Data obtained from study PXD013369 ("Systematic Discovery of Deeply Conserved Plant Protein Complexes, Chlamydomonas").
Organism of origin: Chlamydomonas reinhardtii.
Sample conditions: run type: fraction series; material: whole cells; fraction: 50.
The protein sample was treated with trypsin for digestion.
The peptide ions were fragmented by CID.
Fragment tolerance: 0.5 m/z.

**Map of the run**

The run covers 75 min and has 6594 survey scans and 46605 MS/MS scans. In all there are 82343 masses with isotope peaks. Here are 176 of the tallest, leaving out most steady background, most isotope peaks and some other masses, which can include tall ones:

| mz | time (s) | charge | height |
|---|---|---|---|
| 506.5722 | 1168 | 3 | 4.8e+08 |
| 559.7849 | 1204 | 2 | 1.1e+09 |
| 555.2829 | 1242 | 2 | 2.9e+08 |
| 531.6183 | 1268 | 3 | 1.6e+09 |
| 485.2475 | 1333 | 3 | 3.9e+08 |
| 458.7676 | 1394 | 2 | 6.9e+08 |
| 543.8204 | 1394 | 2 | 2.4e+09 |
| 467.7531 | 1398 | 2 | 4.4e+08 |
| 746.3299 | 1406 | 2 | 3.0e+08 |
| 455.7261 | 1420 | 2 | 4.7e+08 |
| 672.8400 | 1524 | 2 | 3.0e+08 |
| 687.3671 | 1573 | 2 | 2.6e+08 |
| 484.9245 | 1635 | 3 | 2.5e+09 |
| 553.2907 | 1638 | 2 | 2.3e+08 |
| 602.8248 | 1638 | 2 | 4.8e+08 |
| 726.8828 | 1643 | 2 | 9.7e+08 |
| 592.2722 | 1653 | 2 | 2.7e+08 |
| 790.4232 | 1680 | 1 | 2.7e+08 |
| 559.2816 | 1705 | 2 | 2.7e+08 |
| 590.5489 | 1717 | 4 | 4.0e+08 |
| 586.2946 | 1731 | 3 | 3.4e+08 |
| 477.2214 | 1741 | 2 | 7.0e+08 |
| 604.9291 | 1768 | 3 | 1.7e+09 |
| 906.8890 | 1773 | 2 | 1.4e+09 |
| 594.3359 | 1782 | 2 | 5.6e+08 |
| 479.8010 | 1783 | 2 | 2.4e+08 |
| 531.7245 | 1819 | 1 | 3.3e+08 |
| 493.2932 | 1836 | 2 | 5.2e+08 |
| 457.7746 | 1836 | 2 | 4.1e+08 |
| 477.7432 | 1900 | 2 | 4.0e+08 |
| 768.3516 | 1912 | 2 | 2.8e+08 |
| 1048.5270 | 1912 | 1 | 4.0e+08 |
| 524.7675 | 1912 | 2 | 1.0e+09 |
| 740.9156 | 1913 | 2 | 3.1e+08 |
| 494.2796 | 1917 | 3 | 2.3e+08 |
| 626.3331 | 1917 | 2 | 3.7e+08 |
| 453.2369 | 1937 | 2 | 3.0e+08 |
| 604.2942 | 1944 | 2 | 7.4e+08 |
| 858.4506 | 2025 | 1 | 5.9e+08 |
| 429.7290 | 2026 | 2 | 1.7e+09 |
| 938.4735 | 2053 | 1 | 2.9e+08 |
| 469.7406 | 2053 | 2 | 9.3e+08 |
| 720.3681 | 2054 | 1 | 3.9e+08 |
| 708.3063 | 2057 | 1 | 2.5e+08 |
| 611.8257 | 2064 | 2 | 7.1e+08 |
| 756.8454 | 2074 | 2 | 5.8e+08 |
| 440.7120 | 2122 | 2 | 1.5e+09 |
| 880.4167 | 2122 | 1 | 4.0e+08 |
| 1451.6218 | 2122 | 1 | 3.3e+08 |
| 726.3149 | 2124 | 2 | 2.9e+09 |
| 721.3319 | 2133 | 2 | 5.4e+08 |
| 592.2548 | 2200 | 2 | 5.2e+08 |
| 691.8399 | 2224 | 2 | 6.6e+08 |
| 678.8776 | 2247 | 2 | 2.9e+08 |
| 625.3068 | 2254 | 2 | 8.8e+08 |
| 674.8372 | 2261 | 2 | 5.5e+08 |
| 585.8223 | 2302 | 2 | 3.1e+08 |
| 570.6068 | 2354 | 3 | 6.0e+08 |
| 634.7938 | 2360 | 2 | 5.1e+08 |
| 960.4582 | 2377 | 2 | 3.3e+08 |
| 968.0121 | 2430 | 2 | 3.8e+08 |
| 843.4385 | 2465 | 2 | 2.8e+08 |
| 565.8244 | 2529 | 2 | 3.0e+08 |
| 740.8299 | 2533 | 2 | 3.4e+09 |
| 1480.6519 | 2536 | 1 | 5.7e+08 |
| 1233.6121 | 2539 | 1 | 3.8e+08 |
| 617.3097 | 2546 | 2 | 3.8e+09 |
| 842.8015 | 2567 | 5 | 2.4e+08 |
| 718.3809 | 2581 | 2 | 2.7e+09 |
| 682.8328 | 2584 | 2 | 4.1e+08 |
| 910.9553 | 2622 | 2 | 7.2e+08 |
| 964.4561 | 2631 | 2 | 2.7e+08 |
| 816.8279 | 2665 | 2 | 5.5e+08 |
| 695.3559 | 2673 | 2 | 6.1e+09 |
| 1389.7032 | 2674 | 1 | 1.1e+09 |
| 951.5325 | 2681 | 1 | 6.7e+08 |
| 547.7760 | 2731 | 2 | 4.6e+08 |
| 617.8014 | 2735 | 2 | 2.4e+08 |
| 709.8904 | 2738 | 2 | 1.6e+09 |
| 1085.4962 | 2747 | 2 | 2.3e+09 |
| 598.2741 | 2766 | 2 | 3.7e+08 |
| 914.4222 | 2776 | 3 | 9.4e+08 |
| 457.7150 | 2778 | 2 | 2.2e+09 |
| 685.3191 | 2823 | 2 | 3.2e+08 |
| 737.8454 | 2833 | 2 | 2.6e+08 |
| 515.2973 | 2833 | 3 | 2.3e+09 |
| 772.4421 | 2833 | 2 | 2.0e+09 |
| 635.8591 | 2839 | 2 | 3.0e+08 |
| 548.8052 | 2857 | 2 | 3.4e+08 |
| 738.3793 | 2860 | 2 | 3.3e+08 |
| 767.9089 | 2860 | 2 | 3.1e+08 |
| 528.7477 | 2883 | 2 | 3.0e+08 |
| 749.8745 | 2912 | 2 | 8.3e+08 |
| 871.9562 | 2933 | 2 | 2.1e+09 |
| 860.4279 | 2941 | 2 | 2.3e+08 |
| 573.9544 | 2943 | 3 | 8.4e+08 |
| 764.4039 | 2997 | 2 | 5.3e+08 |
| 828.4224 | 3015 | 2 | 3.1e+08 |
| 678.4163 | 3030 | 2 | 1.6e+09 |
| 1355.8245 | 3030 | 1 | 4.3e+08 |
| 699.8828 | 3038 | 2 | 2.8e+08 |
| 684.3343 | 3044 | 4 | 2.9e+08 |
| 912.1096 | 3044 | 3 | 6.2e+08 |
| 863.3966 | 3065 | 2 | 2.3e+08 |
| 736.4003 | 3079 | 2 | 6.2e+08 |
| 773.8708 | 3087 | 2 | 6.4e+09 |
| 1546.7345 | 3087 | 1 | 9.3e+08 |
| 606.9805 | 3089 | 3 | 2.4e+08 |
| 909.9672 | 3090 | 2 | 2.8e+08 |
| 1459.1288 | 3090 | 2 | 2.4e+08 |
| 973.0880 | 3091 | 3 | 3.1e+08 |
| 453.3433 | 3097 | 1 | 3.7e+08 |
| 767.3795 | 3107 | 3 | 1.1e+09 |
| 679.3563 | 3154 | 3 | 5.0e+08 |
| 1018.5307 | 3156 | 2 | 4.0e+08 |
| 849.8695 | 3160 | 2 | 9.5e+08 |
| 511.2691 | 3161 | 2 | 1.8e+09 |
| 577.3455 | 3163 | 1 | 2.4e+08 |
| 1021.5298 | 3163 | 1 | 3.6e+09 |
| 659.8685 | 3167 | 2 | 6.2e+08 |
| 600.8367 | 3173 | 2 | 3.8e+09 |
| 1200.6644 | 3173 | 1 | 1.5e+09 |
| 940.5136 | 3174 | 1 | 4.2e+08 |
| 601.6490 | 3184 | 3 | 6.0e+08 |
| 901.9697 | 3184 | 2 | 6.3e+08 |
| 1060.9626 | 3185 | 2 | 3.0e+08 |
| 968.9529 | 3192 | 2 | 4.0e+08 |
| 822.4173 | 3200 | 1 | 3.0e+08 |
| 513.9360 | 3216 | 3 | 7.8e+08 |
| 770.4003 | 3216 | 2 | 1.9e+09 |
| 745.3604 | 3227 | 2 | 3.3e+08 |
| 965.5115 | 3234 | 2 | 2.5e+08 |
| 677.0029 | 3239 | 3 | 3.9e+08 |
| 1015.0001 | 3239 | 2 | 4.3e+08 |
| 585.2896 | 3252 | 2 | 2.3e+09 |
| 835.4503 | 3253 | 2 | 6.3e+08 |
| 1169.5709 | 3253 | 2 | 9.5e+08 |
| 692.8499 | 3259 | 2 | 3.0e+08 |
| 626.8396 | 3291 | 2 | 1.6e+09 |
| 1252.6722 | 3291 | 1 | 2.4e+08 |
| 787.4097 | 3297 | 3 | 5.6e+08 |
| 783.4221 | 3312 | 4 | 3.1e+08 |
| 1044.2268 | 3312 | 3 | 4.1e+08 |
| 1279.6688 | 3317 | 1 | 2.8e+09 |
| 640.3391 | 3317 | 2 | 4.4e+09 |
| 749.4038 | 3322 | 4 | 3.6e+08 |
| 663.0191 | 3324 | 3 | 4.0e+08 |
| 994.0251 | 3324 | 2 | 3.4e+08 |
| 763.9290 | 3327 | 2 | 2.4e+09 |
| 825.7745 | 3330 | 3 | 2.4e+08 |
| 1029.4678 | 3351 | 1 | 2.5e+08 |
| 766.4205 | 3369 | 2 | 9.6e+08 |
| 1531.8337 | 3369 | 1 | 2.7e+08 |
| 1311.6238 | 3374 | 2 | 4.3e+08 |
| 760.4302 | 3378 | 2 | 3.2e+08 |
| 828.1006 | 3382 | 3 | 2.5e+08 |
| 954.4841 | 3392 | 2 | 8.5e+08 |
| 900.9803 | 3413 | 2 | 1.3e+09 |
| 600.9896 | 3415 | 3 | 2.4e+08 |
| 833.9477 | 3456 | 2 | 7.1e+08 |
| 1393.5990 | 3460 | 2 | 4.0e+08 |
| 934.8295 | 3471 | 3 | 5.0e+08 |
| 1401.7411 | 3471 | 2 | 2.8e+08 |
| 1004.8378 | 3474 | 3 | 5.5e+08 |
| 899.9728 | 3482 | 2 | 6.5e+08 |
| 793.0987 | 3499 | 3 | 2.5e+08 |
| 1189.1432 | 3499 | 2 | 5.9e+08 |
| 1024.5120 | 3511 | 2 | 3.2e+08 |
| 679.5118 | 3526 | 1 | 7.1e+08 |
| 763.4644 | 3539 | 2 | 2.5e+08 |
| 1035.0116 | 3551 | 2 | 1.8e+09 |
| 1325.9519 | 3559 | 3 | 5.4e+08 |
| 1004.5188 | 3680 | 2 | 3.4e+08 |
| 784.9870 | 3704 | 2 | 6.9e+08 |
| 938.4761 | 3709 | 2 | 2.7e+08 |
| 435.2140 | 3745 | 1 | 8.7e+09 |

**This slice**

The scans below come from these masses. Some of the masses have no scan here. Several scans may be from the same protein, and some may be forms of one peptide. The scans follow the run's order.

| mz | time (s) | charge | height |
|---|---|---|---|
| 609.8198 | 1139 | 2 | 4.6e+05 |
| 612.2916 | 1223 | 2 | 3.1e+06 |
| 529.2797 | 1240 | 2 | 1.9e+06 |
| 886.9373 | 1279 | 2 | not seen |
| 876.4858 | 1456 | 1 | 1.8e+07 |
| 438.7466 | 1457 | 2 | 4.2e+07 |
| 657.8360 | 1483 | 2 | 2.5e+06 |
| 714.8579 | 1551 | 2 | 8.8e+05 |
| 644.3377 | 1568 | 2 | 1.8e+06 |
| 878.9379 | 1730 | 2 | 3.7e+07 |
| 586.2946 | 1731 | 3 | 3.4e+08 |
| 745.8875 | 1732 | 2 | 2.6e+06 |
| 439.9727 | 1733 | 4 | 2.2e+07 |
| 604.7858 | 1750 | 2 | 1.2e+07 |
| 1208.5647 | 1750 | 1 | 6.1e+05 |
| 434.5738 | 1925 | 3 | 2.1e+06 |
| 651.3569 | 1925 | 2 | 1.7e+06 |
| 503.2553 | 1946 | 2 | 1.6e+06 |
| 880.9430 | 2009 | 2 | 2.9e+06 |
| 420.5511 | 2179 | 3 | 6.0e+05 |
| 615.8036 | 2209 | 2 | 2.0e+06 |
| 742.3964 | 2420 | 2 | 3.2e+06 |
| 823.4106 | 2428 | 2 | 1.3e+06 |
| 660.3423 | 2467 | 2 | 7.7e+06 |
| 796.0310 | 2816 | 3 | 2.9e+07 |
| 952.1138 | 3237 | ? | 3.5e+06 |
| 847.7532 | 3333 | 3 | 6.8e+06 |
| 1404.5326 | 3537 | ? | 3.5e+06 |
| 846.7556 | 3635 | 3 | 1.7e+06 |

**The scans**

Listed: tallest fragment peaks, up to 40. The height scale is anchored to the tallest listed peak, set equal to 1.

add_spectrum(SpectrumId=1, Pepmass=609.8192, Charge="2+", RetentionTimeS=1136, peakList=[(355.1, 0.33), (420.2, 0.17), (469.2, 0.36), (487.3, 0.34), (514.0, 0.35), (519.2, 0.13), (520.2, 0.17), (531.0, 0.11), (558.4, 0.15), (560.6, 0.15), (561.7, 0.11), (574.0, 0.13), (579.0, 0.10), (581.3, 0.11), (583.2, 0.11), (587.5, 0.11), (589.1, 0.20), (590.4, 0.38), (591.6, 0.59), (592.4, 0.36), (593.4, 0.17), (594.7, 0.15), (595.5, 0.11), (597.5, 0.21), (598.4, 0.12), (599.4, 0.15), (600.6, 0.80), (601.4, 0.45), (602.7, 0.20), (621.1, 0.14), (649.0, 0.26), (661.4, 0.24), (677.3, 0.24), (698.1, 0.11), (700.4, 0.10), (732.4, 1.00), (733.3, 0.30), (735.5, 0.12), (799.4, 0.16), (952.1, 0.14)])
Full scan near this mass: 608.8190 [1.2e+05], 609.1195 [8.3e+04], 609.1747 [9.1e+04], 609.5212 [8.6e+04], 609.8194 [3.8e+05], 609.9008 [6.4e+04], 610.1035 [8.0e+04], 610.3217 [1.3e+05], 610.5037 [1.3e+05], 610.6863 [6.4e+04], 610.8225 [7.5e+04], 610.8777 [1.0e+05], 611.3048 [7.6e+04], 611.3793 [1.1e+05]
Interpreted peaks: 420.2 -> y4 | 519.2 -> y5 +V | 590.4 -> y6 +A | 661.4 -> y7 +A | 732.4 -> y8 +A | 531.0 -> y11²⁺ +QTV | 487.3 -> b5 | 558.4 -> b6 +A | 700.4 -> b8 +AA | 799.4 -> b9 +V | 469.2 -> b5-H2O | 600.6 -> precursor-H2O²⁺ | 733.3 -> y8+i
ID: ASQTVAAAVDTGK
ID confidence: almost certain, 99%

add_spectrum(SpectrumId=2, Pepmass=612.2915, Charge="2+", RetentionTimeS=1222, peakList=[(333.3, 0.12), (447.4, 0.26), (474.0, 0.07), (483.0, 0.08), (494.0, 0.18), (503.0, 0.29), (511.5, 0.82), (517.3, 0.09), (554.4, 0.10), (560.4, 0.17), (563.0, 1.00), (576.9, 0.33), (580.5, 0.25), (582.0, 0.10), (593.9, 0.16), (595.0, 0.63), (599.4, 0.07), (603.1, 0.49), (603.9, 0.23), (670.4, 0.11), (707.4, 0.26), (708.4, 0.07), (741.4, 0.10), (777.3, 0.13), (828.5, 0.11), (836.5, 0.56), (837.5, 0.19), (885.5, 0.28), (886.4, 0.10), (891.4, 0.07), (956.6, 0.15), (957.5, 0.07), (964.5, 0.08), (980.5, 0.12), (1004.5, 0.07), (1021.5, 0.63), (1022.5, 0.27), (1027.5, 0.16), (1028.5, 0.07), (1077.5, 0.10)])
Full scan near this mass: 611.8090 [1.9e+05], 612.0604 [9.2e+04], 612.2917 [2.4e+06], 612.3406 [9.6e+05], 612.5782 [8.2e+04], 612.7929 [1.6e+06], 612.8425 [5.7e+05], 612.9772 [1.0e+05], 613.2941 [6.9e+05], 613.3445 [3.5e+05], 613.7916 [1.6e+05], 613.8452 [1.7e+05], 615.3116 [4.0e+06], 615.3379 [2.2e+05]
Interpreted peaks: 333.3 -> y3 +SVK | 447.4 -> y4 +N | 560.4 -> y5 +I | 707.4 -> y6 +M(+15.99) | 836.5 -> y7 +E | 964.5 -> y8 +Q | 483.0 -> y8²⁺ | 1021.5 -> y9 +G | 511.5 -> y9²⁺ | 576.9 -> y10²⁺ +M | 517.3 -> b5 | 777.3 -> b7 +M(+15.99)I | 891.4 -> b8 +N | 1077.5 -> b10 +SV | 1004.5 -> y9-NH3 | 603.1 -> precursor-H2O²⁺ | 708.4 -> y6+i | 837.5 -> y7+i | 1022.5 -> y9+i
ID: AMGQEM(+15.99)INSVK
ID confidence: almost certain, 99%

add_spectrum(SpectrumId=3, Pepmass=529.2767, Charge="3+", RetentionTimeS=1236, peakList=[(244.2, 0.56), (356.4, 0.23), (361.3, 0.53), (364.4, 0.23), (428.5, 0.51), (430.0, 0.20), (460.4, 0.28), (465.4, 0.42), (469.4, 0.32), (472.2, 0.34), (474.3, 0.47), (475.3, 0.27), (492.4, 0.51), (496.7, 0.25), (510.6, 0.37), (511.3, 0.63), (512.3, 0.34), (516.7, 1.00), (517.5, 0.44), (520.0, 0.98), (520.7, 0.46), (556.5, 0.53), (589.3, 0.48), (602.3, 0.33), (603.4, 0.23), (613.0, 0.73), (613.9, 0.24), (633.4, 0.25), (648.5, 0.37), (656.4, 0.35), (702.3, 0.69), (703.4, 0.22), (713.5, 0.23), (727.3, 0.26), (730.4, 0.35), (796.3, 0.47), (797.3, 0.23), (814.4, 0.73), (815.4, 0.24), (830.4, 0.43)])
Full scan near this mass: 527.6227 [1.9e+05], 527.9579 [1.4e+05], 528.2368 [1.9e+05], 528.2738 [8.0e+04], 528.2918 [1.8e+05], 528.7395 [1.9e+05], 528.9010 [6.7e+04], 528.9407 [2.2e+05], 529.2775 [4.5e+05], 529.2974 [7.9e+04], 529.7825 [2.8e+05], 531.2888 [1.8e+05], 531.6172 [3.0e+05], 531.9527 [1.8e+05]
Interpreted peaks: 361.3 -> y3 +ADR | 474.3 -> y4 +L | 602.3 -> y5 +Q | 730.4 -> y6 +Q | 430.0 -> y7²⁺ +Q | 465.4 -> y8²⁺ +A | 656.4 -> b5 | 727.3 -> b6 +A | 364.4 -> b6²⁺ | 428.5 -> b7²⁺ +Q | 492.4 -> b8²⁺ +Q | 556.5 -> b9²⁺ +Q | 613.0 -> b10²⁺ +L | 648.5 -> b11²⁺ +A
ID: RQLEEAQQQLADR selected as M+1
ID confidence: almost certain, 99%

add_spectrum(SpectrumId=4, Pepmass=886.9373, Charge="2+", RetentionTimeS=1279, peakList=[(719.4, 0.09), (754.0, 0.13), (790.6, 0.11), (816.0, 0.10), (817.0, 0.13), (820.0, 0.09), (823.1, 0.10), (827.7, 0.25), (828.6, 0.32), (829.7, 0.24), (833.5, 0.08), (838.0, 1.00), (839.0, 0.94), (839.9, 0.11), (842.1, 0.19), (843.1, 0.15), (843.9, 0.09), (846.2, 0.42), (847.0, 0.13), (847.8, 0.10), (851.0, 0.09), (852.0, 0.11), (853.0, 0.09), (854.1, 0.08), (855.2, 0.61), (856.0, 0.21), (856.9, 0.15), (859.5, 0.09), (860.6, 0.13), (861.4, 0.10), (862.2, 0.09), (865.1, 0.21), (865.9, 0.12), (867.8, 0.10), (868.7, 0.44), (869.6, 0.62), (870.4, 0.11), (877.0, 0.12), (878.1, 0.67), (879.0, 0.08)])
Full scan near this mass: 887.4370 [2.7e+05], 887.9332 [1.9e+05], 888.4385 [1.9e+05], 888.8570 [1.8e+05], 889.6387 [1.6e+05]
Interpreted peaks: 878.1 -> precursor-H2O²⁺
ID: EHWANDKEM(+15.99)AVTVVK
ID confidence: about even, 60%

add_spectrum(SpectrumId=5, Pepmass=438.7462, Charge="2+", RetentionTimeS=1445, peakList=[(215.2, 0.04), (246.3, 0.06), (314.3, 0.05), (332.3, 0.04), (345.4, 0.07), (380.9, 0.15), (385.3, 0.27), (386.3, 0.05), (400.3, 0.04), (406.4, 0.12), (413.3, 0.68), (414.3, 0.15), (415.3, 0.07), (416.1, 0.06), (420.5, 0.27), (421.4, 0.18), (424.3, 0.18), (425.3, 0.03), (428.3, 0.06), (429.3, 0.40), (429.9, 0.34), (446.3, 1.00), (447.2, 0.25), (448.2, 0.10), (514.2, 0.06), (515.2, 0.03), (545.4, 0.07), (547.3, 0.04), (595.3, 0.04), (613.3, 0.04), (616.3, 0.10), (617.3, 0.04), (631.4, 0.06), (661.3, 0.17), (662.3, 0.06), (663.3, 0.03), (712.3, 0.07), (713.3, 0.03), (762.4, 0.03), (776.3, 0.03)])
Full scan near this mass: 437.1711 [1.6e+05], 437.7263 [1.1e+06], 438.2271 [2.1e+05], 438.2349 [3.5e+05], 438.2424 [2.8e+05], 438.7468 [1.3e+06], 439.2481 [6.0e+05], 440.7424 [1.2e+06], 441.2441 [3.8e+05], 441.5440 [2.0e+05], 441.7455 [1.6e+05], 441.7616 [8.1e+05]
Interpreted peaks: 246.3 -> y2 +VK | 345.4 -> y3 +V | 446.3 -> y4 +T | 545.4 -> y5 +V | 616.3 -> y6 +A | 332.3 -> b3 +EMA | 631.4 -> b6 +VTV | 428.3 -> y4-H2O | 314.3 -> b3-H2O | 413.3 -> b4-H2O | 514.2 -> b5-H2O | 613.3 -> b6-H2O | 712.3 -> b7-H2O | 429.9 -> precursor-H2O²⁺ | 414.3 -> b4-H2O+i | 447.2 -> y4+i | 617.3 -> y6+i | 713.3 -> b7-H2O+i
ID: EMAVTVVK
ID confidence: almost certain, 99%

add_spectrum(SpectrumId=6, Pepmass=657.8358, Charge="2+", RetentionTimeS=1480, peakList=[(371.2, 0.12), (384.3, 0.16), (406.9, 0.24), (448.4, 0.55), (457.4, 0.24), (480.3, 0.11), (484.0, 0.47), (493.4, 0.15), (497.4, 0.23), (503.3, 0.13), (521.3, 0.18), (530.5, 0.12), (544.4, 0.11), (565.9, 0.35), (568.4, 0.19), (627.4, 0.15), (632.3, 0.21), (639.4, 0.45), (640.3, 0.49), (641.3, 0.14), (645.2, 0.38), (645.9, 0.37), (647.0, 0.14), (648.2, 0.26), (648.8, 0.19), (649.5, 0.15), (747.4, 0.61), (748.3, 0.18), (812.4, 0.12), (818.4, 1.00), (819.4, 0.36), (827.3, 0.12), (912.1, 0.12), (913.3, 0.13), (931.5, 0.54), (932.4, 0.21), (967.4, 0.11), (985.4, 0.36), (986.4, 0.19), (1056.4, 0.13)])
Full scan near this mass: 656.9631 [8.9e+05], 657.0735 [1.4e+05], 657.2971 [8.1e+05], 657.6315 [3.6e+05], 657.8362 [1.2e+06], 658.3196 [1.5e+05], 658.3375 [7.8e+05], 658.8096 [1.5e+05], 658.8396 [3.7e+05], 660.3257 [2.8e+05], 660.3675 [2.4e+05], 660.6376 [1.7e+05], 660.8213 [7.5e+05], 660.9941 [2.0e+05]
Interpreted peaks: 503.3 -> y4 | 632.3 -> y5 +E | 747.4 -> y6 +D | 818.4 -> y7 +A | 931.5 -> y8 +L | 530.5 -> y9²⁺ +Q | 565.9 -> y10²⁺ +A | 384.3 -> b4 | 497.4 -> b5 +L | 568.4 -> b6 +A | 812.4 -> b8 +DE | 480.3 -> b5-NH3 | 648.8 -> precursor-H2O²⁺ | 748.3 -> y6+i | 819.4 -> y7+i | 932.4 -> y8+i
ID: LAAQLADEQEAR
ID confidence: almost certain, 99%

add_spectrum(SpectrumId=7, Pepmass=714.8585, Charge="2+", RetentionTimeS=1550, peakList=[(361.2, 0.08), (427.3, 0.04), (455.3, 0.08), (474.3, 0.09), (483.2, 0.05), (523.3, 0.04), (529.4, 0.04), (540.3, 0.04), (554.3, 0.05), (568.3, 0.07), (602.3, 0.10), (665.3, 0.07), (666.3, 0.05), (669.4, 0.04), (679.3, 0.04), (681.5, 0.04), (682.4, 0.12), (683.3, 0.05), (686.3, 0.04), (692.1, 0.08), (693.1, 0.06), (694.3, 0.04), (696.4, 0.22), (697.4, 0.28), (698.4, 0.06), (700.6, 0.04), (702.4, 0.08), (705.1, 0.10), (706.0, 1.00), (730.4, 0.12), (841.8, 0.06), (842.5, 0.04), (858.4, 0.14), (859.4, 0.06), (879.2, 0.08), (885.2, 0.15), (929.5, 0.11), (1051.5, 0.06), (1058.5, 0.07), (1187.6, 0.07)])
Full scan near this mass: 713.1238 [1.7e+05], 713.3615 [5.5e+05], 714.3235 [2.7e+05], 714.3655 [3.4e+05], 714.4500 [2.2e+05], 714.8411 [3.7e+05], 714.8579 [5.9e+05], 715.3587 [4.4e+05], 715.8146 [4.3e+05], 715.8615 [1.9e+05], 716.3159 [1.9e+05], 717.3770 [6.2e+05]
Interpreted peaks: 361.2 -> y3 +ADR | 474.3 -> y4 +L | 602.3 -> y5 +Q | 730.4 -> y6 +Q | 858.4 -> y7 +Q | 929.5 -> y8 +A | 1058.5 -> y9 +E | 1187.6 -> y10 +E | 483.2 -> b4-NH3 | 554.3 -> b5-NH3 | 682.4 -> b6-NH3 | 1051.5 -> b9-NH3 | 706.0 -> precursor-H2O²⁺ | 683.3 -> b6-NH3+i | 859.4 -> y7+i
ID: QLEEAQQQLADR
ID confidence: almost certain, 99%

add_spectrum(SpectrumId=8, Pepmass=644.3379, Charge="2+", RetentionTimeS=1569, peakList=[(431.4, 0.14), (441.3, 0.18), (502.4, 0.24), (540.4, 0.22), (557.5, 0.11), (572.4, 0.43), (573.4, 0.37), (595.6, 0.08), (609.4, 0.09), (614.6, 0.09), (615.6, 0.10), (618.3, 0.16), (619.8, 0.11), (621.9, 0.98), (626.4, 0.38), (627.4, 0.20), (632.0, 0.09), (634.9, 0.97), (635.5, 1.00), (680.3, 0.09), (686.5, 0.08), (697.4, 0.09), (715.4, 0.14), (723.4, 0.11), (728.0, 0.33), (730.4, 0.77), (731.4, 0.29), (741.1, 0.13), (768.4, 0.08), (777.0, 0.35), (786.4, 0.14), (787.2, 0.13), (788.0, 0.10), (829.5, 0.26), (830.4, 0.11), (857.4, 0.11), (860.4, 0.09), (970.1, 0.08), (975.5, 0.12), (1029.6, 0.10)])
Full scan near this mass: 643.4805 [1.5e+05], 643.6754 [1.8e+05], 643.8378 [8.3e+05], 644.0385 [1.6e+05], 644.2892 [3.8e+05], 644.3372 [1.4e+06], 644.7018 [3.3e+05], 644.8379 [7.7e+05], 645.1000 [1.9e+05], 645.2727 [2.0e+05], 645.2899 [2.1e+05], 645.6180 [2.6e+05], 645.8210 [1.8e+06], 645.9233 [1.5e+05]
Interpreted peaks: 431.4 -> y3 +QQR | 502.4 -> y4 +A | 686.5 -> y6 +LA | 860.4 -> y8 +SS | 975.5 -> y9 +D | 715.4 -> b8 | 786.4 -> b9 +A | 857.4 -> b10 +A | 697.4 -> b8-H2O | 768.4 -> b9-H2O | 635.5 -> precursor-H2O²⁺
ID: GAALDSSLAAQQR
ID confidence: almost certain, 99%

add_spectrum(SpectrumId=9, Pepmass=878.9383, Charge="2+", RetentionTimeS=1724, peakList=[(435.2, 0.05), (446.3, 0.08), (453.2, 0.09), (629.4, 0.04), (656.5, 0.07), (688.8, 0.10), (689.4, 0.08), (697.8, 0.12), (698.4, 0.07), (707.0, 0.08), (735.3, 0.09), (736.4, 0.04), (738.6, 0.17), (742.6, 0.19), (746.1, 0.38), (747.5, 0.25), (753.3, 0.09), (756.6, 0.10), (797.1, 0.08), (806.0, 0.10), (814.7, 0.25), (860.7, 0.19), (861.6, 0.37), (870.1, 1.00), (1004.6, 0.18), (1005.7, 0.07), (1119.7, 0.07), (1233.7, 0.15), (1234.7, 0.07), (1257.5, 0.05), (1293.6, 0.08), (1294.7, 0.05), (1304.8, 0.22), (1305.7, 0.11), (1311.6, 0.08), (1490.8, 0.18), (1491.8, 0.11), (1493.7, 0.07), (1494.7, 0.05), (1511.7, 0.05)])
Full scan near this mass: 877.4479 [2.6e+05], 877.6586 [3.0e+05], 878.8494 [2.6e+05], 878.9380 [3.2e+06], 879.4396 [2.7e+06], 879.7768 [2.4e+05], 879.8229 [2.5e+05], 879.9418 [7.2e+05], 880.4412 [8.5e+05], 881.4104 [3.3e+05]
Interpreted peaks: 446.3 -> y4 | 747.5 -> y7 +MAV | 1004.6 -> y9 +KE | 1119.7 -> y10 +D | 1233.7 -> y11 +N | 1304.8 -> y12 +A | 1490.8 -> y13 +W | 746.1 -> y13²⁺ | 814.7 -> y14²⁺ +H | 453.2 -> b3 +EHW | 753.3 -> b6 +AND | 1311.6 -> b11 | 656.5 -> b11²⁺ | 707.0 -> b12²⁺ +T | 1511.7 -> b13 +V | 756.6 -> b13²⁺ | 435.2 -> b3-H2O | 735.3 -> b6-H2O | 1293.6 -> b11-H2O | 1493.7 -> b13-H2O | 870.1 -> precursor-H2O²⁺ | 1005.7 -> y9+i | 1234.7 -> y11+i | 1305.7 -> y12+i | 1491.8 -> y13+i
ID: EHWANDKEMAVTVVK
ID confidence: almost certain, 99%

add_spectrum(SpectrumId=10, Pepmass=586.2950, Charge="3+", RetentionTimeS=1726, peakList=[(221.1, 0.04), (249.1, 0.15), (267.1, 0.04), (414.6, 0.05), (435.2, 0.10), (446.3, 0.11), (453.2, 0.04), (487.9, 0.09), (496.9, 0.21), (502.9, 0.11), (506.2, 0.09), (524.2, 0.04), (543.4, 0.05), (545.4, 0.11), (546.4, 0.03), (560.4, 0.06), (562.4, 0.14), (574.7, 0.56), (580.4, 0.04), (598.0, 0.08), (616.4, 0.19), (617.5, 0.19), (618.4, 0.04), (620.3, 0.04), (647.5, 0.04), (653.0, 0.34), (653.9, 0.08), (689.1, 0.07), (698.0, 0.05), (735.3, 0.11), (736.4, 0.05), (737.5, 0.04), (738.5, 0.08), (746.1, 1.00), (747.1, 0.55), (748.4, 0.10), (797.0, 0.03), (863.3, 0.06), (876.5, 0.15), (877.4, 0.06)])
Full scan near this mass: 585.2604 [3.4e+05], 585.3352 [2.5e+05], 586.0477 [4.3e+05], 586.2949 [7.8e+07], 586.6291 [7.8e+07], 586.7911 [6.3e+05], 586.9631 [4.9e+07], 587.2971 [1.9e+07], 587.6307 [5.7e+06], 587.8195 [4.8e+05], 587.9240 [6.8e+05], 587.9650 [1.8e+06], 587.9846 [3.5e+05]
The same neutral mass as scan 9, at another charge and at about the same time. Recurring here: that scan's b3, y4 and y13²⁺.
Interpreted peaks: 446.3 -> y4 | 545.4 -> y5 +V | 616.4 -> y6 +A | 876.5 -> y8 +EM | 502.9 -> y9²⁺ +K | 560.4 -> y10²⁺ +D | 653.0 -> y12²⁺ +AN | 746.1 -> y13²⁺ +W | 267.1 -> b2 +EH | 453.2 -> b3 +W | 524.2 -> b4 +A | 249.1 -> b2-H2O | 435.2 -> b3-H2O | 620.3 -> b5-H2O | 735.3 -> b6-H2O | 863.3 -> b7-H2O | 496.9 -> b8-H2O²⁺ | 562.4 -> b9-H2O²⁺ | 797.0 -> b14-H2O²⁺ | 506.2 -> b4-H2O or b8²⁺ | 546.4 -> y5+i | 736.4 -> b6-H2O+i | 877.4 -> y8+i
ID: EHWANDKEMAVTVVK
ID confidence: almost certain, 99%

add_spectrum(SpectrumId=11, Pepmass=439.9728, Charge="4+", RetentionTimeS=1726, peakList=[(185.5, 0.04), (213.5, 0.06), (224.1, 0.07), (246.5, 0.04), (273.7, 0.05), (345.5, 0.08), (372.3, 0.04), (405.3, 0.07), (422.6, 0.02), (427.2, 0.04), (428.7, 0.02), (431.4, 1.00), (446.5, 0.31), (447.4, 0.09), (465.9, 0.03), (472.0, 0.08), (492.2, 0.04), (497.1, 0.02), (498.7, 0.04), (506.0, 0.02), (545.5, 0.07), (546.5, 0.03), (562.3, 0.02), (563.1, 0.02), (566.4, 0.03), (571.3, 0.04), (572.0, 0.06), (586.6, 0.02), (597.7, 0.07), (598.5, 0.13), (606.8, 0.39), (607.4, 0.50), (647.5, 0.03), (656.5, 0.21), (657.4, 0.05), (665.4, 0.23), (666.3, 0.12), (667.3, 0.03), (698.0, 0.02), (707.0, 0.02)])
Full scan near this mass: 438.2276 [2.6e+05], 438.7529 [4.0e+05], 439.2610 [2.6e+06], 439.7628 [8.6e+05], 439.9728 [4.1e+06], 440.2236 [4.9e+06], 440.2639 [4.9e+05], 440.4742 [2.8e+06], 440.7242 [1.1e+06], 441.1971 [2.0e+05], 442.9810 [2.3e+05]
The same neutral mass as scan 9, in a different charge state and at about the same time. Shared peaks include that scan's b11²⁺, b12²⁺ and y4.
Interpreted peaks: 246.5 -> y2 +VK | 345.5 -> y3 +V | 446.5 -> y4 +T | 545.5 -> y5 +V | 506.0 -> b8²⁺ | 606.8 -> b10²⁺ +MA | 656.5 -> b11²⁺ +V | 707.0 -> b12²⁺ +T | 472.0 -> b12³⁺ | 447.4 -> y4+i | 546.5 -> y5+i
ID: EHWANDKEMAVTVVK
ID confidence: almost certain, 99%

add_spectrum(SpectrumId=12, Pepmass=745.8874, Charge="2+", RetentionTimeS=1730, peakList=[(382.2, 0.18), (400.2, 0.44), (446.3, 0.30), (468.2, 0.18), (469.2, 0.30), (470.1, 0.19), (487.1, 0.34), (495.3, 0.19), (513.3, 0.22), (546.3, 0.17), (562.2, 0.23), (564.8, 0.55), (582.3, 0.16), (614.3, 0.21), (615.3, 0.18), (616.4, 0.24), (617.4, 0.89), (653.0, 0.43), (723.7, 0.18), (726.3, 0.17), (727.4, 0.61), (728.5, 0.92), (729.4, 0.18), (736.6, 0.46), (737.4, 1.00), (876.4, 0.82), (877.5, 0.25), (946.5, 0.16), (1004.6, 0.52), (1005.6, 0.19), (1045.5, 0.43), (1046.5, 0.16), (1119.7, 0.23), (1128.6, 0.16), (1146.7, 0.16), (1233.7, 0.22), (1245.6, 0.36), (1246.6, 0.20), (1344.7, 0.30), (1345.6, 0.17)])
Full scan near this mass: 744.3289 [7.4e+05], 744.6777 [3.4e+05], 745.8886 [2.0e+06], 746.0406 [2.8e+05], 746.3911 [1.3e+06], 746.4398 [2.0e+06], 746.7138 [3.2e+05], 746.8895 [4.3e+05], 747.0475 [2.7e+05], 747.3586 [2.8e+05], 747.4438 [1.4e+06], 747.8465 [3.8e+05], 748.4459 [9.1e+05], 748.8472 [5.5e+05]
Against scan 9, the neutral mass is about 266.10 Da lighter. The two peak together, so the shorter may have broken off the longer in the ion source. Recurring here: scan 9's y4, y9, y10 and y11. Moved by the same mass: scan 9's b6 to 487.1 (b4 here), b11 to 1045.5 (b9 here), b13 to 1245.6 (b11 here).
Interpreted peaks: 446.3 -> y4 | 616.4 -> y6 +AV | 876.4 -> y8 +EM | 1004.6 -> y9 +K | 1119.7 -> y10 +D | 1233.7 -> y11 +N | 617.4 -> y11²⁺ | 653.0 -> y12²⁺ +A | 487.1 -> b4 | 615.3 -> b5 +K | 946.5 -> b8 +EMA | 1045.5 -> b9 +V | 1146.7 -> b10 +T | 1245.6 -> b11 +V | 1344.7 -> b12 +V | 469.2 -> b4-H2O | 726.3 -> b6-H2O | 1128.6 -> b10-H2O | 736.6 -> precursor-H2O²⁺ | 877.5 -> y8+i | 1005.6 -> y9+i | 1046.5 -> b9+i | 1246.6 -> b11+i | 1345.6 -> b12+i
ID: WANDKEMAVTVVK
ID confidence: almost certain, 99%

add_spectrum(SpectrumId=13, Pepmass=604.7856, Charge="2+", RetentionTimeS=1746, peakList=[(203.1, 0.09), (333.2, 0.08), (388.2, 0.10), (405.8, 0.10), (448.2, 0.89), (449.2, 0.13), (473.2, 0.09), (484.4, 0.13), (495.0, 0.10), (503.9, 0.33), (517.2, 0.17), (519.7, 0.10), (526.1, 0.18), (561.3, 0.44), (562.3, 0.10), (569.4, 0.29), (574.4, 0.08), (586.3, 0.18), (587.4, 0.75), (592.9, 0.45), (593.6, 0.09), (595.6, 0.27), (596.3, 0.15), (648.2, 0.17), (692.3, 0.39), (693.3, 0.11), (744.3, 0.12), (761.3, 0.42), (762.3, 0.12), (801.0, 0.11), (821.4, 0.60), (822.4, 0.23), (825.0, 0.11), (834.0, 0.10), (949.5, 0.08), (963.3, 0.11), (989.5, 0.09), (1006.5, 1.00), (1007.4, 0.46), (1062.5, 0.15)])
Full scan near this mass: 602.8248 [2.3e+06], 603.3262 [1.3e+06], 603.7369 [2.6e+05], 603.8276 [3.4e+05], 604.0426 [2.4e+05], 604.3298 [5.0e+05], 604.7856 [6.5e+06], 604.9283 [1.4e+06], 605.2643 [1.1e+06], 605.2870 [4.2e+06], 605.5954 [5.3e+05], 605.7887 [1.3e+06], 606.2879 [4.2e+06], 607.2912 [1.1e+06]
Against scan 2, this peptide measures about 15.01 Da lighter. Shared peaks include scan 2's b5 and y3. Shifted by that mass: scan 2's b10 to 1062.5, y6 to 692.3, y7 to 821.4, y8 to 949.5, y9 to 1006.5.
Interpreted peaks: 333.2 -> y3 +SVK | 448.2 -> y4 +N(+0.98) | 561.3 -> y5 +I | 692.3 -> y6 +M | 821.4 -> y7 +E | 949.5 -> y8 +Q | 1006.5 -> y9 +G | 503.9 -> y9²⁺ | 569.4 -> y10²⁺ +M | 203.1 -> b2 +AM | 388.2 -> b4 +GQ | 517.2 -> b5 +E | 648.2 -> b6 +M | 761.3 -> b7 +I | 963.3 -> b9 +N(+0.98)S | 1062.5 -> b10 +V | 989.5 -> y9-NH3 | 744.3 -> b7-NH3 | 595.6 -> precursor-H2O²⁺ | 449.2 -> y4+i | 562.3 -> y5+i | 693.3 -> y6+i | 762.3 -> b7+i | 822.4 -> y7+i | 1007.4 -> y9+i
ID: AMGQEMIN(+0.98)SVK
ID confidence: almost certain, 98%

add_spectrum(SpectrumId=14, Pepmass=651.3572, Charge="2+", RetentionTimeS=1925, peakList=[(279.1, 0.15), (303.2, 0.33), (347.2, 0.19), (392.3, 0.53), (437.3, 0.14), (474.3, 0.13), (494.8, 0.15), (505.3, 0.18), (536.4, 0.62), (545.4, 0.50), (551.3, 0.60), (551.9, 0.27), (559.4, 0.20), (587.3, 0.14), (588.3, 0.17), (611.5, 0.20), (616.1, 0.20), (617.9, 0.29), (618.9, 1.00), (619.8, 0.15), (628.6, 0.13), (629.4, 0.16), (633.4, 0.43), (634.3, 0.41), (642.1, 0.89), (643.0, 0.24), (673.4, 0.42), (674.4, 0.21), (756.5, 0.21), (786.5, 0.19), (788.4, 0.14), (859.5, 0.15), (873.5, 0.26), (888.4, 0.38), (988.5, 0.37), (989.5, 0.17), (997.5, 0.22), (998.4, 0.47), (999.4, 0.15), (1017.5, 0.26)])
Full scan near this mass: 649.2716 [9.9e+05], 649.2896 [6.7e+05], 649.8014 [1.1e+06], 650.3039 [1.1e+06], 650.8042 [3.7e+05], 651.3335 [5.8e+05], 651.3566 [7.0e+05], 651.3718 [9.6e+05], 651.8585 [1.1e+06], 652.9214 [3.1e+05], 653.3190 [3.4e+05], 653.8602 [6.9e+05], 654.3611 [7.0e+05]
Interpreted peaks: 474.3 -> y4 | 545.4 -> y5 +A | 673.4 -> y6 +K | 786.5 -> y7 +L | 873.5 -> y8 +S | 437.3 -> y8²⁺ | 988.5 -> y9 +D | 494.8 -> y9²⁺ | 551.3 -> y10²⁺ +I | 616.1 -> y11²⁺ +E | 629.4 -> b6 | 642.1 -> precursor-H2O²⁺ | 674.4 -> y6+i | 989.5 -> y9+i
ID: AEIDSLKAEVAR
ID confidence: almost certain, 99%

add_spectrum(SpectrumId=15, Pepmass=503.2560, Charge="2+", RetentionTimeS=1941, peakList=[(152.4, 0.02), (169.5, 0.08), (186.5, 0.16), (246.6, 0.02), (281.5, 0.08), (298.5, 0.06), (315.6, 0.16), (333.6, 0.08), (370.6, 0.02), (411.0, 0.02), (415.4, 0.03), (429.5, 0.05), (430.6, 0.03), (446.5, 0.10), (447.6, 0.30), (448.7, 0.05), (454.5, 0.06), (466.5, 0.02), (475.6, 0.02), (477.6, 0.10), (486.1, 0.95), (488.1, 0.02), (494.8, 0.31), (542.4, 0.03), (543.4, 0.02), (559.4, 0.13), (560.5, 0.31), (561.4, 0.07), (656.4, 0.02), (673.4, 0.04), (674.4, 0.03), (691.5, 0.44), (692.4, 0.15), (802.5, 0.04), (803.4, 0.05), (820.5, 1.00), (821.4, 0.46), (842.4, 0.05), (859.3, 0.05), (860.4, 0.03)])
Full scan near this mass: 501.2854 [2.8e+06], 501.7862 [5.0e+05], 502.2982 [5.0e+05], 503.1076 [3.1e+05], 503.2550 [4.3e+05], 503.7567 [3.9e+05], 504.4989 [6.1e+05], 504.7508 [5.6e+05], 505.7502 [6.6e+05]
Relative to scan 2, this peptide measures about 218.07 Da lighter. Recurring here: scan 2's y3, y4 and y5. Moved by the same mass: scan 2's b7 to 559.4 (b5 here), b8 to 673.4 (b6 here), b10 to 859.3 (b8 here).
Interpreted peaks: 333.6 -> y3 +SVK | 447.6 -> y4 +N | 560.5 -> y5 +I | 691.5 -> y6 +M | 820.5 -> y7 +E | 411.0 -> y7²⁺ | 186.5 -> b2 +GQ | 446.5 -> b4 +EM | 559.4 -> b5 +I | 673.4 -> b6 +N | 859.3 -> b8 +SV | 802.5 -> y7-H2O | 803.4 -> y7-NH3 | 656.4 -> b6-NH3 | 842.4 -> b8-NH3 | 448.7 -> y4+i | 561.4 -> y5+i | 692.4 -> y6+i | 821.4 -> y7+i | 860.4 -> b8+i
ID: GQEMINSVK
ID confidence: almost certain, 99%

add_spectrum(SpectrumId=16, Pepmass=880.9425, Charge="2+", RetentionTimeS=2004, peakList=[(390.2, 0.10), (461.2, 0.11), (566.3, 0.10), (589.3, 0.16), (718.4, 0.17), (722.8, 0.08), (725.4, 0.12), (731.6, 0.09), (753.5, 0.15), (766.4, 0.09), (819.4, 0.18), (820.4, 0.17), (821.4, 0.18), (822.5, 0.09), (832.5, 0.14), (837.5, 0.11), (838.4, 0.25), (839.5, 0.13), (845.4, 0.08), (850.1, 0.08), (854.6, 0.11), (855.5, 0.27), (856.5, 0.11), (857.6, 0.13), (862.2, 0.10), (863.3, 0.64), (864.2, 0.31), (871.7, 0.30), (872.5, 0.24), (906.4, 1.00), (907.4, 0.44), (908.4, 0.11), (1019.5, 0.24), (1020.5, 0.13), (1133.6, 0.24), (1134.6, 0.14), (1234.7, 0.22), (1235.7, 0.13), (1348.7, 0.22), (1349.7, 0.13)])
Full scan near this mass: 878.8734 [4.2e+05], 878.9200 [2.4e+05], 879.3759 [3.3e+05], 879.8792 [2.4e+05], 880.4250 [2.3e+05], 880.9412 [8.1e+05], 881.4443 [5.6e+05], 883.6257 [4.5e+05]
Interpreted peaks: 390.2 -> y3 +SQR | 461.2 -> y4 +A | 589.3 -> y5 +Q | 718.4 -> y6 +E | 819.4 -> y7 +T | 906.4 -> y8 +S | 1019.5 -> y9 +I | 1133.6 -> y10 +N | 1234.7 -> y11 +T | 1348.7 -> y12 +N | 731.6 -> y13²⁺ +L | 855.5 -> b8 | 725.4 -> b7-NH3 | 837.5 -> b8-H2O | 838.4 -> b8-NH3 | 871.7 -> precursor-H2O²⁺ | 839.5 -> b8-NH3+i | 856.5 -> b8+i | 907.4 -> y8+i | 1020.5 -> y9+i | 1134.6 -> y10+i | 1235.7 -> y11+i | 1349.7 -> y12+i
ID: IGELNTNISTEQASQR
ID confidence: almost certain, 99%

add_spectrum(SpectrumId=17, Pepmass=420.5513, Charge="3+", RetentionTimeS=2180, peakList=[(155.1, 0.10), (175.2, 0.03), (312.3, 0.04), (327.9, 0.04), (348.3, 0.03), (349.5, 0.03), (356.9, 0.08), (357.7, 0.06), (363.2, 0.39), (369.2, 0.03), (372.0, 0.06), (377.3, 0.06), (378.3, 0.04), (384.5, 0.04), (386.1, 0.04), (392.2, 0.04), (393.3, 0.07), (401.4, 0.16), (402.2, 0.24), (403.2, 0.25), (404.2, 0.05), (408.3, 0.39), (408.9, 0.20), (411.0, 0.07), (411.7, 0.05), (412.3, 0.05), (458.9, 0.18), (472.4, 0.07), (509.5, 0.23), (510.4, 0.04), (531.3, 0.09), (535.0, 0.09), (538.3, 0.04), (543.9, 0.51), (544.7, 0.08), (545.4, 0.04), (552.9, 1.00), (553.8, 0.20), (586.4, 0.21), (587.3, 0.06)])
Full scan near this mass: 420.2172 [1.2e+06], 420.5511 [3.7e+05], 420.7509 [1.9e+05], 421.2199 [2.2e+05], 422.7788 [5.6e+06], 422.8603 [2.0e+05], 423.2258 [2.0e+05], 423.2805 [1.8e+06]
Interpreted peaks: 175.2 -> y1 +R | 312.3 -> y2 +H | 538.3 -> y4 +LL | 458.9 -> y7²⁺ +AFC(+57.02) | 509.5 -> y8²⁺ +T | 552.9 -> y9²⁺ +S | 401.4 -> y10³⁺ +P | 155.1 -> b2 +GP | 543.9 -> y9-H2O²⁺ | 408.9 -> b8-H2O²⁺
ID: GPSTAFC(+57.02)LLHR selected as M+1
ID confidence: almost certain, 99%

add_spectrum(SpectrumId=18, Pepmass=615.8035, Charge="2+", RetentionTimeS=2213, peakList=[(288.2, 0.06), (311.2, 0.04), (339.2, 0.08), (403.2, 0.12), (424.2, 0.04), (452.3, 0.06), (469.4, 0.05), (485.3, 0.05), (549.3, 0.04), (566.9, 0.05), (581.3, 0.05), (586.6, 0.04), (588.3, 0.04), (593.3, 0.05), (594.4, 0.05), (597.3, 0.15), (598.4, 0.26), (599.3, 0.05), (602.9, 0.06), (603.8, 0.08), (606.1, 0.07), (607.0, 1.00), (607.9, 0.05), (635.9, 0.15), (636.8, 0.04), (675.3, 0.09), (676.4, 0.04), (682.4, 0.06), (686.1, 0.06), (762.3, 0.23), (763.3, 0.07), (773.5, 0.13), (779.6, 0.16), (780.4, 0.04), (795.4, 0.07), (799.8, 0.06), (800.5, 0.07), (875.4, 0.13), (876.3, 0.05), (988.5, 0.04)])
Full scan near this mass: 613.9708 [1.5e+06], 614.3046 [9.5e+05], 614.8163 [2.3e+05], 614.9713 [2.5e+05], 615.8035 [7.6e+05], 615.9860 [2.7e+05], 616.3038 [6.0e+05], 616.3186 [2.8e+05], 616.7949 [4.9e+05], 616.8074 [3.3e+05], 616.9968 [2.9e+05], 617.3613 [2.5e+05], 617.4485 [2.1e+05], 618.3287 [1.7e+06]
Interpreted peaks: 588.3 -> y4 | 675.3 -> y5 +S | 762.3 -> y6 +S | 875.4 -> y7 +L | 988.5 -> y8 +I | 469.4 -> b4 | 339.2 -> b3-NH3 | 452.3 -> b4-NH3 | 607.0 -> precursor-H2O²⁺ | 676.4 -> y5+i | 763.3 -> y6+i | 876.3 -> y7+i
ID: QNILSSDYYK
ID confidence: almost certain, 99%

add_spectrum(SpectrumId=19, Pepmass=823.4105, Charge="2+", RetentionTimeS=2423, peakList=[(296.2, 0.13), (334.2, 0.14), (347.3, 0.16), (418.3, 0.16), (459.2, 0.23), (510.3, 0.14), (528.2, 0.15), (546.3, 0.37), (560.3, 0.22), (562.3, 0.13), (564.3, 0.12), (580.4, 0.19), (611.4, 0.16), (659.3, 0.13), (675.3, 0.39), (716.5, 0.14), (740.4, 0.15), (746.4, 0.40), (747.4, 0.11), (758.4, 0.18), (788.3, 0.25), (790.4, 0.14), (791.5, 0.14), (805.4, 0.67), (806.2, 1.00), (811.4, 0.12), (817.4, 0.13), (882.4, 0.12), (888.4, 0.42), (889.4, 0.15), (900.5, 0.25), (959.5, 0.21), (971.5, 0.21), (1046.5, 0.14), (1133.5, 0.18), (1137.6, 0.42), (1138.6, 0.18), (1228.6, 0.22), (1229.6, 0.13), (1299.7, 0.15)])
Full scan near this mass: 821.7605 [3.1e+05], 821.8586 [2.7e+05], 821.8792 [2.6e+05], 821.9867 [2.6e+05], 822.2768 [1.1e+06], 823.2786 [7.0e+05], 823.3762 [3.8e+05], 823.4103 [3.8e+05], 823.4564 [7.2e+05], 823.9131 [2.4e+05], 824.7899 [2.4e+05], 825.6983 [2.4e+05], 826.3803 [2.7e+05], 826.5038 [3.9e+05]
Interpreted peaks: 347.3 -> y3 +TAR | 418.3 -> y4 +A | 560.3 -> y6 +AA | 675.3 -> y7 +D | 746.4 -> y8 +A | 817.4 -> y9 +A | 888.4 -> y10 +A | 959.5 -> y11 +A | 1046.5 -> y12 +S | 1133.5 -> y13 +S | 758.4 -> b9 | 900.5 -> b11 +AA | 971.5 -> b12 +A | 1228.6 -> b15 +DAA | 1299.7 -> b16 +A | 740.4 -> b9-H2O | 811.4 -> b10-H2O | 882.4 -> b11-H2O | 659.3 -> a8 | 747.4 -> y8+i | 889.4 -> y10+i | 1229.6 -> b15+i
ID: GAIEAASSAAAADAAATAR
ID confidence: almost certain, 99%

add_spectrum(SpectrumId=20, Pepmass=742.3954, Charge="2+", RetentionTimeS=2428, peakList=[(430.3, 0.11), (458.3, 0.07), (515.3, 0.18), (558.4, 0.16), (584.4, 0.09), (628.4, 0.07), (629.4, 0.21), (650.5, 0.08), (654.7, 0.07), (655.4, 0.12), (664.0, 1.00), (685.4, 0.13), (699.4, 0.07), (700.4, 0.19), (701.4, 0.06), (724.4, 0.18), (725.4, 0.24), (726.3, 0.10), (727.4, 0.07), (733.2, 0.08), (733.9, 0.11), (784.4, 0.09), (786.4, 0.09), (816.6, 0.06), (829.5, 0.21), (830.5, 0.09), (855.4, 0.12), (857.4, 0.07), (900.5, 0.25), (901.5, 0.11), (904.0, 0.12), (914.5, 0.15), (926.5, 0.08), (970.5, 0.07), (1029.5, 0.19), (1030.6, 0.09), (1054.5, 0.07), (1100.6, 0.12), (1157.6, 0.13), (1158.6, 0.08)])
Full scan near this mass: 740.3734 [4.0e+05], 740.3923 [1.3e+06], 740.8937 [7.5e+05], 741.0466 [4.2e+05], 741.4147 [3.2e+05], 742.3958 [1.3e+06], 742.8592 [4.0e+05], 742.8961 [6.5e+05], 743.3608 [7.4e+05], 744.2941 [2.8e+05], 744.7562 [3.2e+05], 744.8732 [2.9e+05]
Interpreted peaks: 430.3 -> y4 | 558.4 -> y5 +Q | 629.4 -> y6 +A | 700.4 -> y7 +A | 829.5 -> y8 +E | 900.5 -> y9 +A | 1029.5 -> y10 +E | 515.3 -> y10²⁺ | 1100.6 -> y11 +A | 1157.6 -> y12 +G | 650.5 -> y14²⁺ +AA | 584.4 -> b7 | 655.4 -> b8 +A | 784.4 -> b9 +E | 855.4 -> b10 +A | 926.5 -> b11 +A | 1054.5 -> b12 +Q | 701.4 -> y7+i | 830.5 -> y8+i | 901.5 -> y9+i | 1030.6 -> y10+i | 1158.6 -> y12+i
ID: LAAAGAEAEAAQAALR
ID confidence: almost certain, 99%

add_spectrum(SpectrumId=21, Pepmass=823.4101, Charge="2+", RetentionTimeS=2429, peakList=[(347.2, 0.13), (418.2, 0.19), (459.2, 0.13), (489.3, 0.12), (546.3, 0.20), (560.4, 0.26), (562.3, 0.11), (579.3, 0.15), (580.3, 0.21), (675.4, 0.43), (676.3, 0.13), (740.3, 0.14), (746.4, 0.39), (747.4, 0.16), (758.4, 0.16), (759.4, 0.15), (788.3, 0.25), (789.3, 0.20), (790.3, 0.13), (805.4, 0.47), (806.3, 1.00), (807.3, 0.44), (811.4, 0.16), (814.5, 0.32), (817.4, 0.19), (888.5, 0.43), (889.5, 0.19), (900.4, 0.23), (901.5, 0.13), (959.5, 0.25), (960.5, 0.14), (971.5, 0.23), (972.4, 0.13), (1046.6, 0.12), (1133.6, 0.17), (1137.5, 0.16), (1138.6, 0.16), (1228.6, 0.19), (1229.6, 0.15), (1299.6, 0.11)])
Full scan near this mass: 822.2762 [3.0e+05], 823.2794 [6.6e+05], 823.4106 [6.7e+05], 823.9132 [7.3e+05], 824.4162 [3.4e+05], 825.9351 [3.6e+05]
Same precursor as scan 19 and at about the same time. Shared peaks include that scan's y6, y7, y8, y9, y10, y11, y12 and y13.
Interpreted peaks: 347.2 -> y3 +TAR | 418.2 -> y4 +A | 489.3 -> y5 +A | 560.4 -> y6 +A | 675.4 -> y7 +D | 746.4 -> y8 +A | 817.4 -> y9 +A | 888.5 -> y10 +A | 959.5 -> y11 +A | 1046.6 -> y12 +S | 1133.6 -> y13 +S | 758.4 -> b9 | 900.4 -> b11 +AA | 971.5 -> b12 +A | 1228.6 -> b15 +DAA | 1299.6 -> b16 +A | 740.3 -> b9-H2O | 811.4 -> b10-H2O | 814.5 -> precursor-H2O²⁺ | 676.3 -> y7+i | 747.4 -> y8+i | 889.5 -> y10+i | 901.5 -> b11+i | 960.5 -> y11+i | 972.4 -> b12+i | 1229.6 -> b15+i
ID: GAIEAASSAAAADAAATAR
ID confidence: almost certain, 99%

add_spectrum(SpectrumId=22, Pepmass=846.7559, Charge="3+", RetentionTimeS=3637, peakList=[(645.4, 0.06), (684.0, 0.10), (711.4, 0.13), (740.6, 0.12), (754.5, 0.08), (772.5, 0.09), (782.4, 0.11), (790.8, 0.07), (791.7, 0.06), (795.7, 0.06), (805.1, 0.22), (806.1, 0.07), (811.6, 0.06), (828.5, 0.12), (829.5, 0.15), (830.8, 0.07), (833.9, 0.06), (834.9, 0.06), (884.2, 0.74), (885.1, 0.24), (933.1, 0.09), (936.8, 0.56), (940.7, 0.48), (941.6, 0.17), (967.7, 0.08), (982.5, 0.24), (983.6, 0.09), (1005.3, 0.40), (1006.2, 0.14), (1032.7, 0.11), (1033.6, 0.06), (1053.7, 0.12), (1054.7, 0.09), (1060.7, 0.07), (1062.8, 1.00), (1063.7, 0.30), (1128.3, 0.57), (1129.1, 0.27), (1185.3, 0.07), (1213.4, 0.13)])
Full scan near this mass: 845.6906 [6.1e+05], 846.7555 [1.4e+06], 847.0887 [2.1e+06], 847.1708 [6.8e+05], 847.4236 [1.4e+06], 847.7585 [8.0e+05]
Interpreted peaks: 645.4 -> y6 | 782.4 -> y7 +H | 982.5 -> y9 +EA | 684.0 -> y13²⁺ | 740.6 -> y14²⁺ +L | 805.1 -> y15²⁺ +E | 884.2 -> y17²⁺ +SA | 940.7 -> y18²⁺ +L | 1005.3 -> y19²⁺ +E | 1062.8 -> y20²⁺ +D | 1128.3 -> y21²⁺ +M | 1213.4 -> y23²⁺ +GL | 772.5 -> b7 | 754.5 -> b7-H2O | 1053.7 -> y10 or y20-H2O²⁺ | 983.6 -> y9+i
ID: LGLMDELSAELAELAEAHAAAQER
ID confidence: almost certain, 99%

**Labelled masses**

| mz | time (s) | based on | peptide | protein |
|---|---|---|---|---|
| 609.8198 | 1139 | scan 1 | ASQTVAAAVDTGK | Uncharacterized protein (A8J4M0) |
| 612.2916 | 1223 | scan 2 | AMGQEM(+15.99)INSVK | Eukaryotic translation initiation factor 5A (A8I297) |
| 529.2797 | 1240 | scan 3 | RQLEEAQQQLADR selected as M+1 | CBM20 domain-containing protein (A0A2K3D7T6) |
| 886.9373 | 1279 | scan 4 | EHWANDKEM(+15.99)AVTVVK (uncertain) | Eukaryotic translation initiation factor 5A (A8I297), if the peptide is right |
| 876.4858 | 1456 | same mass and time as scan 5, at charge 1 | EMAVTVVK | Eukaryotic translation initiation factor 5A (A8I297) |
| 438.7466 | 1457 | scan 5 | EMAVTVVK | Eukaryotic translation initiation factor 5A (A8I297) |
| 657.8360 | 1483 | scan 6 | LAAQLADEQEAR | CBM20 domain-containing protein (A0A2K3D7T6) |
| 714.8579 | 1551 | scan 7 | QLEEAQQQLADR | CBM20 domain-containing protein (A0A2K3D7T6) |
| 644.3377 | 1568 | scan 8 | GAALDSSLAAQQR | CBM20 domain-containing protein (A0A2K3D7T6) |
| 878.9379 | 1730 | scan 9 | EHWANDKEMAVTVVK | Eukaryotic translation initiation factor 5A (A8I297) |
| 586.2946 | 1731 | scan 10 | EHWANDKEMAVTVVK | Eukaryotic translation initiation factor 5A (A8I297) |
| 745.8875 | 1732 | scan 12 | WANDKEMAVTVVK | Eukaryotic translation initiation factor 5A (A8I297) |
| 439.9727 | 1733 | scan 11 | EHWANDKEMAVTVVK | Eukaryotic translation initiation factor 5A (A8I297) |
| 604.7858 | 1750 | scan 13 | AMGQEMIN(+0.98)SVK | Eukaryotic translation initiation factor 5A (A8I297) |
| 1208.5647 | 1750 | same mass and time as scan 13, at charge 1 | AMGQEMIN(+0.98)SVK | Eukaryotic translation initiation factor 5A (A8I297) |
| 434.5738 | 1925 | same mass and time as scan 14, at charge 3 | AEIDSLKAEVAR | Uncharacterized protein (A8J4M0) |
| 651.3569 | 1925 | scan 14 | AEIDSLKAEVAR | Uncharacterized protein (A8J4M0) |
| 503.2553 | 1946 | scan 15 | GQEMINSVK | Eukaryotic translation initiation factor 5A (A8I297) |
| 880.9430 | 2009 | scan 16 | IGELNTNISTEQASQR | CBM20 domain-containing protein (A0A2K3D7T6) |
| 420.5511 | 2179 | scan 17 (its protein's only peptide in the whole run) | GPSTAFC(+57.02)LLHR selected as M+1 | Pre-mRNA-splicing factor 38 (A8IDN7) (rests on one peptide) |
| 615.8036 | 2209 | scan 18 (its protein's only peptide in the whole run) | QNILSSDYYK | Pre-mRNA-splicing factor 38 (A8IDN7) (rests on one peptide) |
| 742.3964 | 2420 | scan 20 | LAAAGAEAEAAQAALR | CBM20 domain-containing protein (A0A2K3D7T6) |
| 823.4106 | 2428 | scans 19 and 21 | GAIEAASSAAAADAAATAR | CBM20 domain-containing protein (A0A2K3D7T6) |
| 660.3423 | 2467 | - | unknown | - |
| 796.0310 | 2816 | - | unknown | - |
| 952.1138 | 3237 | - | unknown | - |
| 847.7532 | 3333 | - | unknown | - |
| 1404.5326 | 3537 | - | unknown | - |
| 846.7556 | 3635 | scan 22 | LGLMDELSAELAELAEAHAAAQER | CBM20 domain-containing protein (A0A2K3D7T6) |

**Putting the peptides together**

- Scans 1 and 14: 2 peptides of Uncharacterized protein (CHLRE_09g409850v5, A8J4M0). These scans cover residues 84-95 and 98-110 of its 176 residues.
- Scans 2, 5, 9, 10, 11, 12, 13 and 15: 5 peptides of Eukaryotic translation initiation factor 5A (CHLRE_02g097400v5, A8I297). These scans cover residues 133-158 of its 165 residues. Scan 4 may belong here too.
- Scans 3, 6, 7, 8, 16, 19, 20, 21 and 22: 8 peptides of CBM20 domain-containing protein (CHLRE_11g467712v5, A0A2K3D7T6). These scans cover residues 719-734, 918-930, 1114-1126, 1140-1179, 1297-1308 and 1492-1510 of its 1626 residues.
- Scans 17 and 18: 2 peptides of Pre-mRNA-splicing factor 38 (CHLRE_03g178300v5, A8IDN7). These scans cover residues 18-27 and 60-70 of its 371 residues.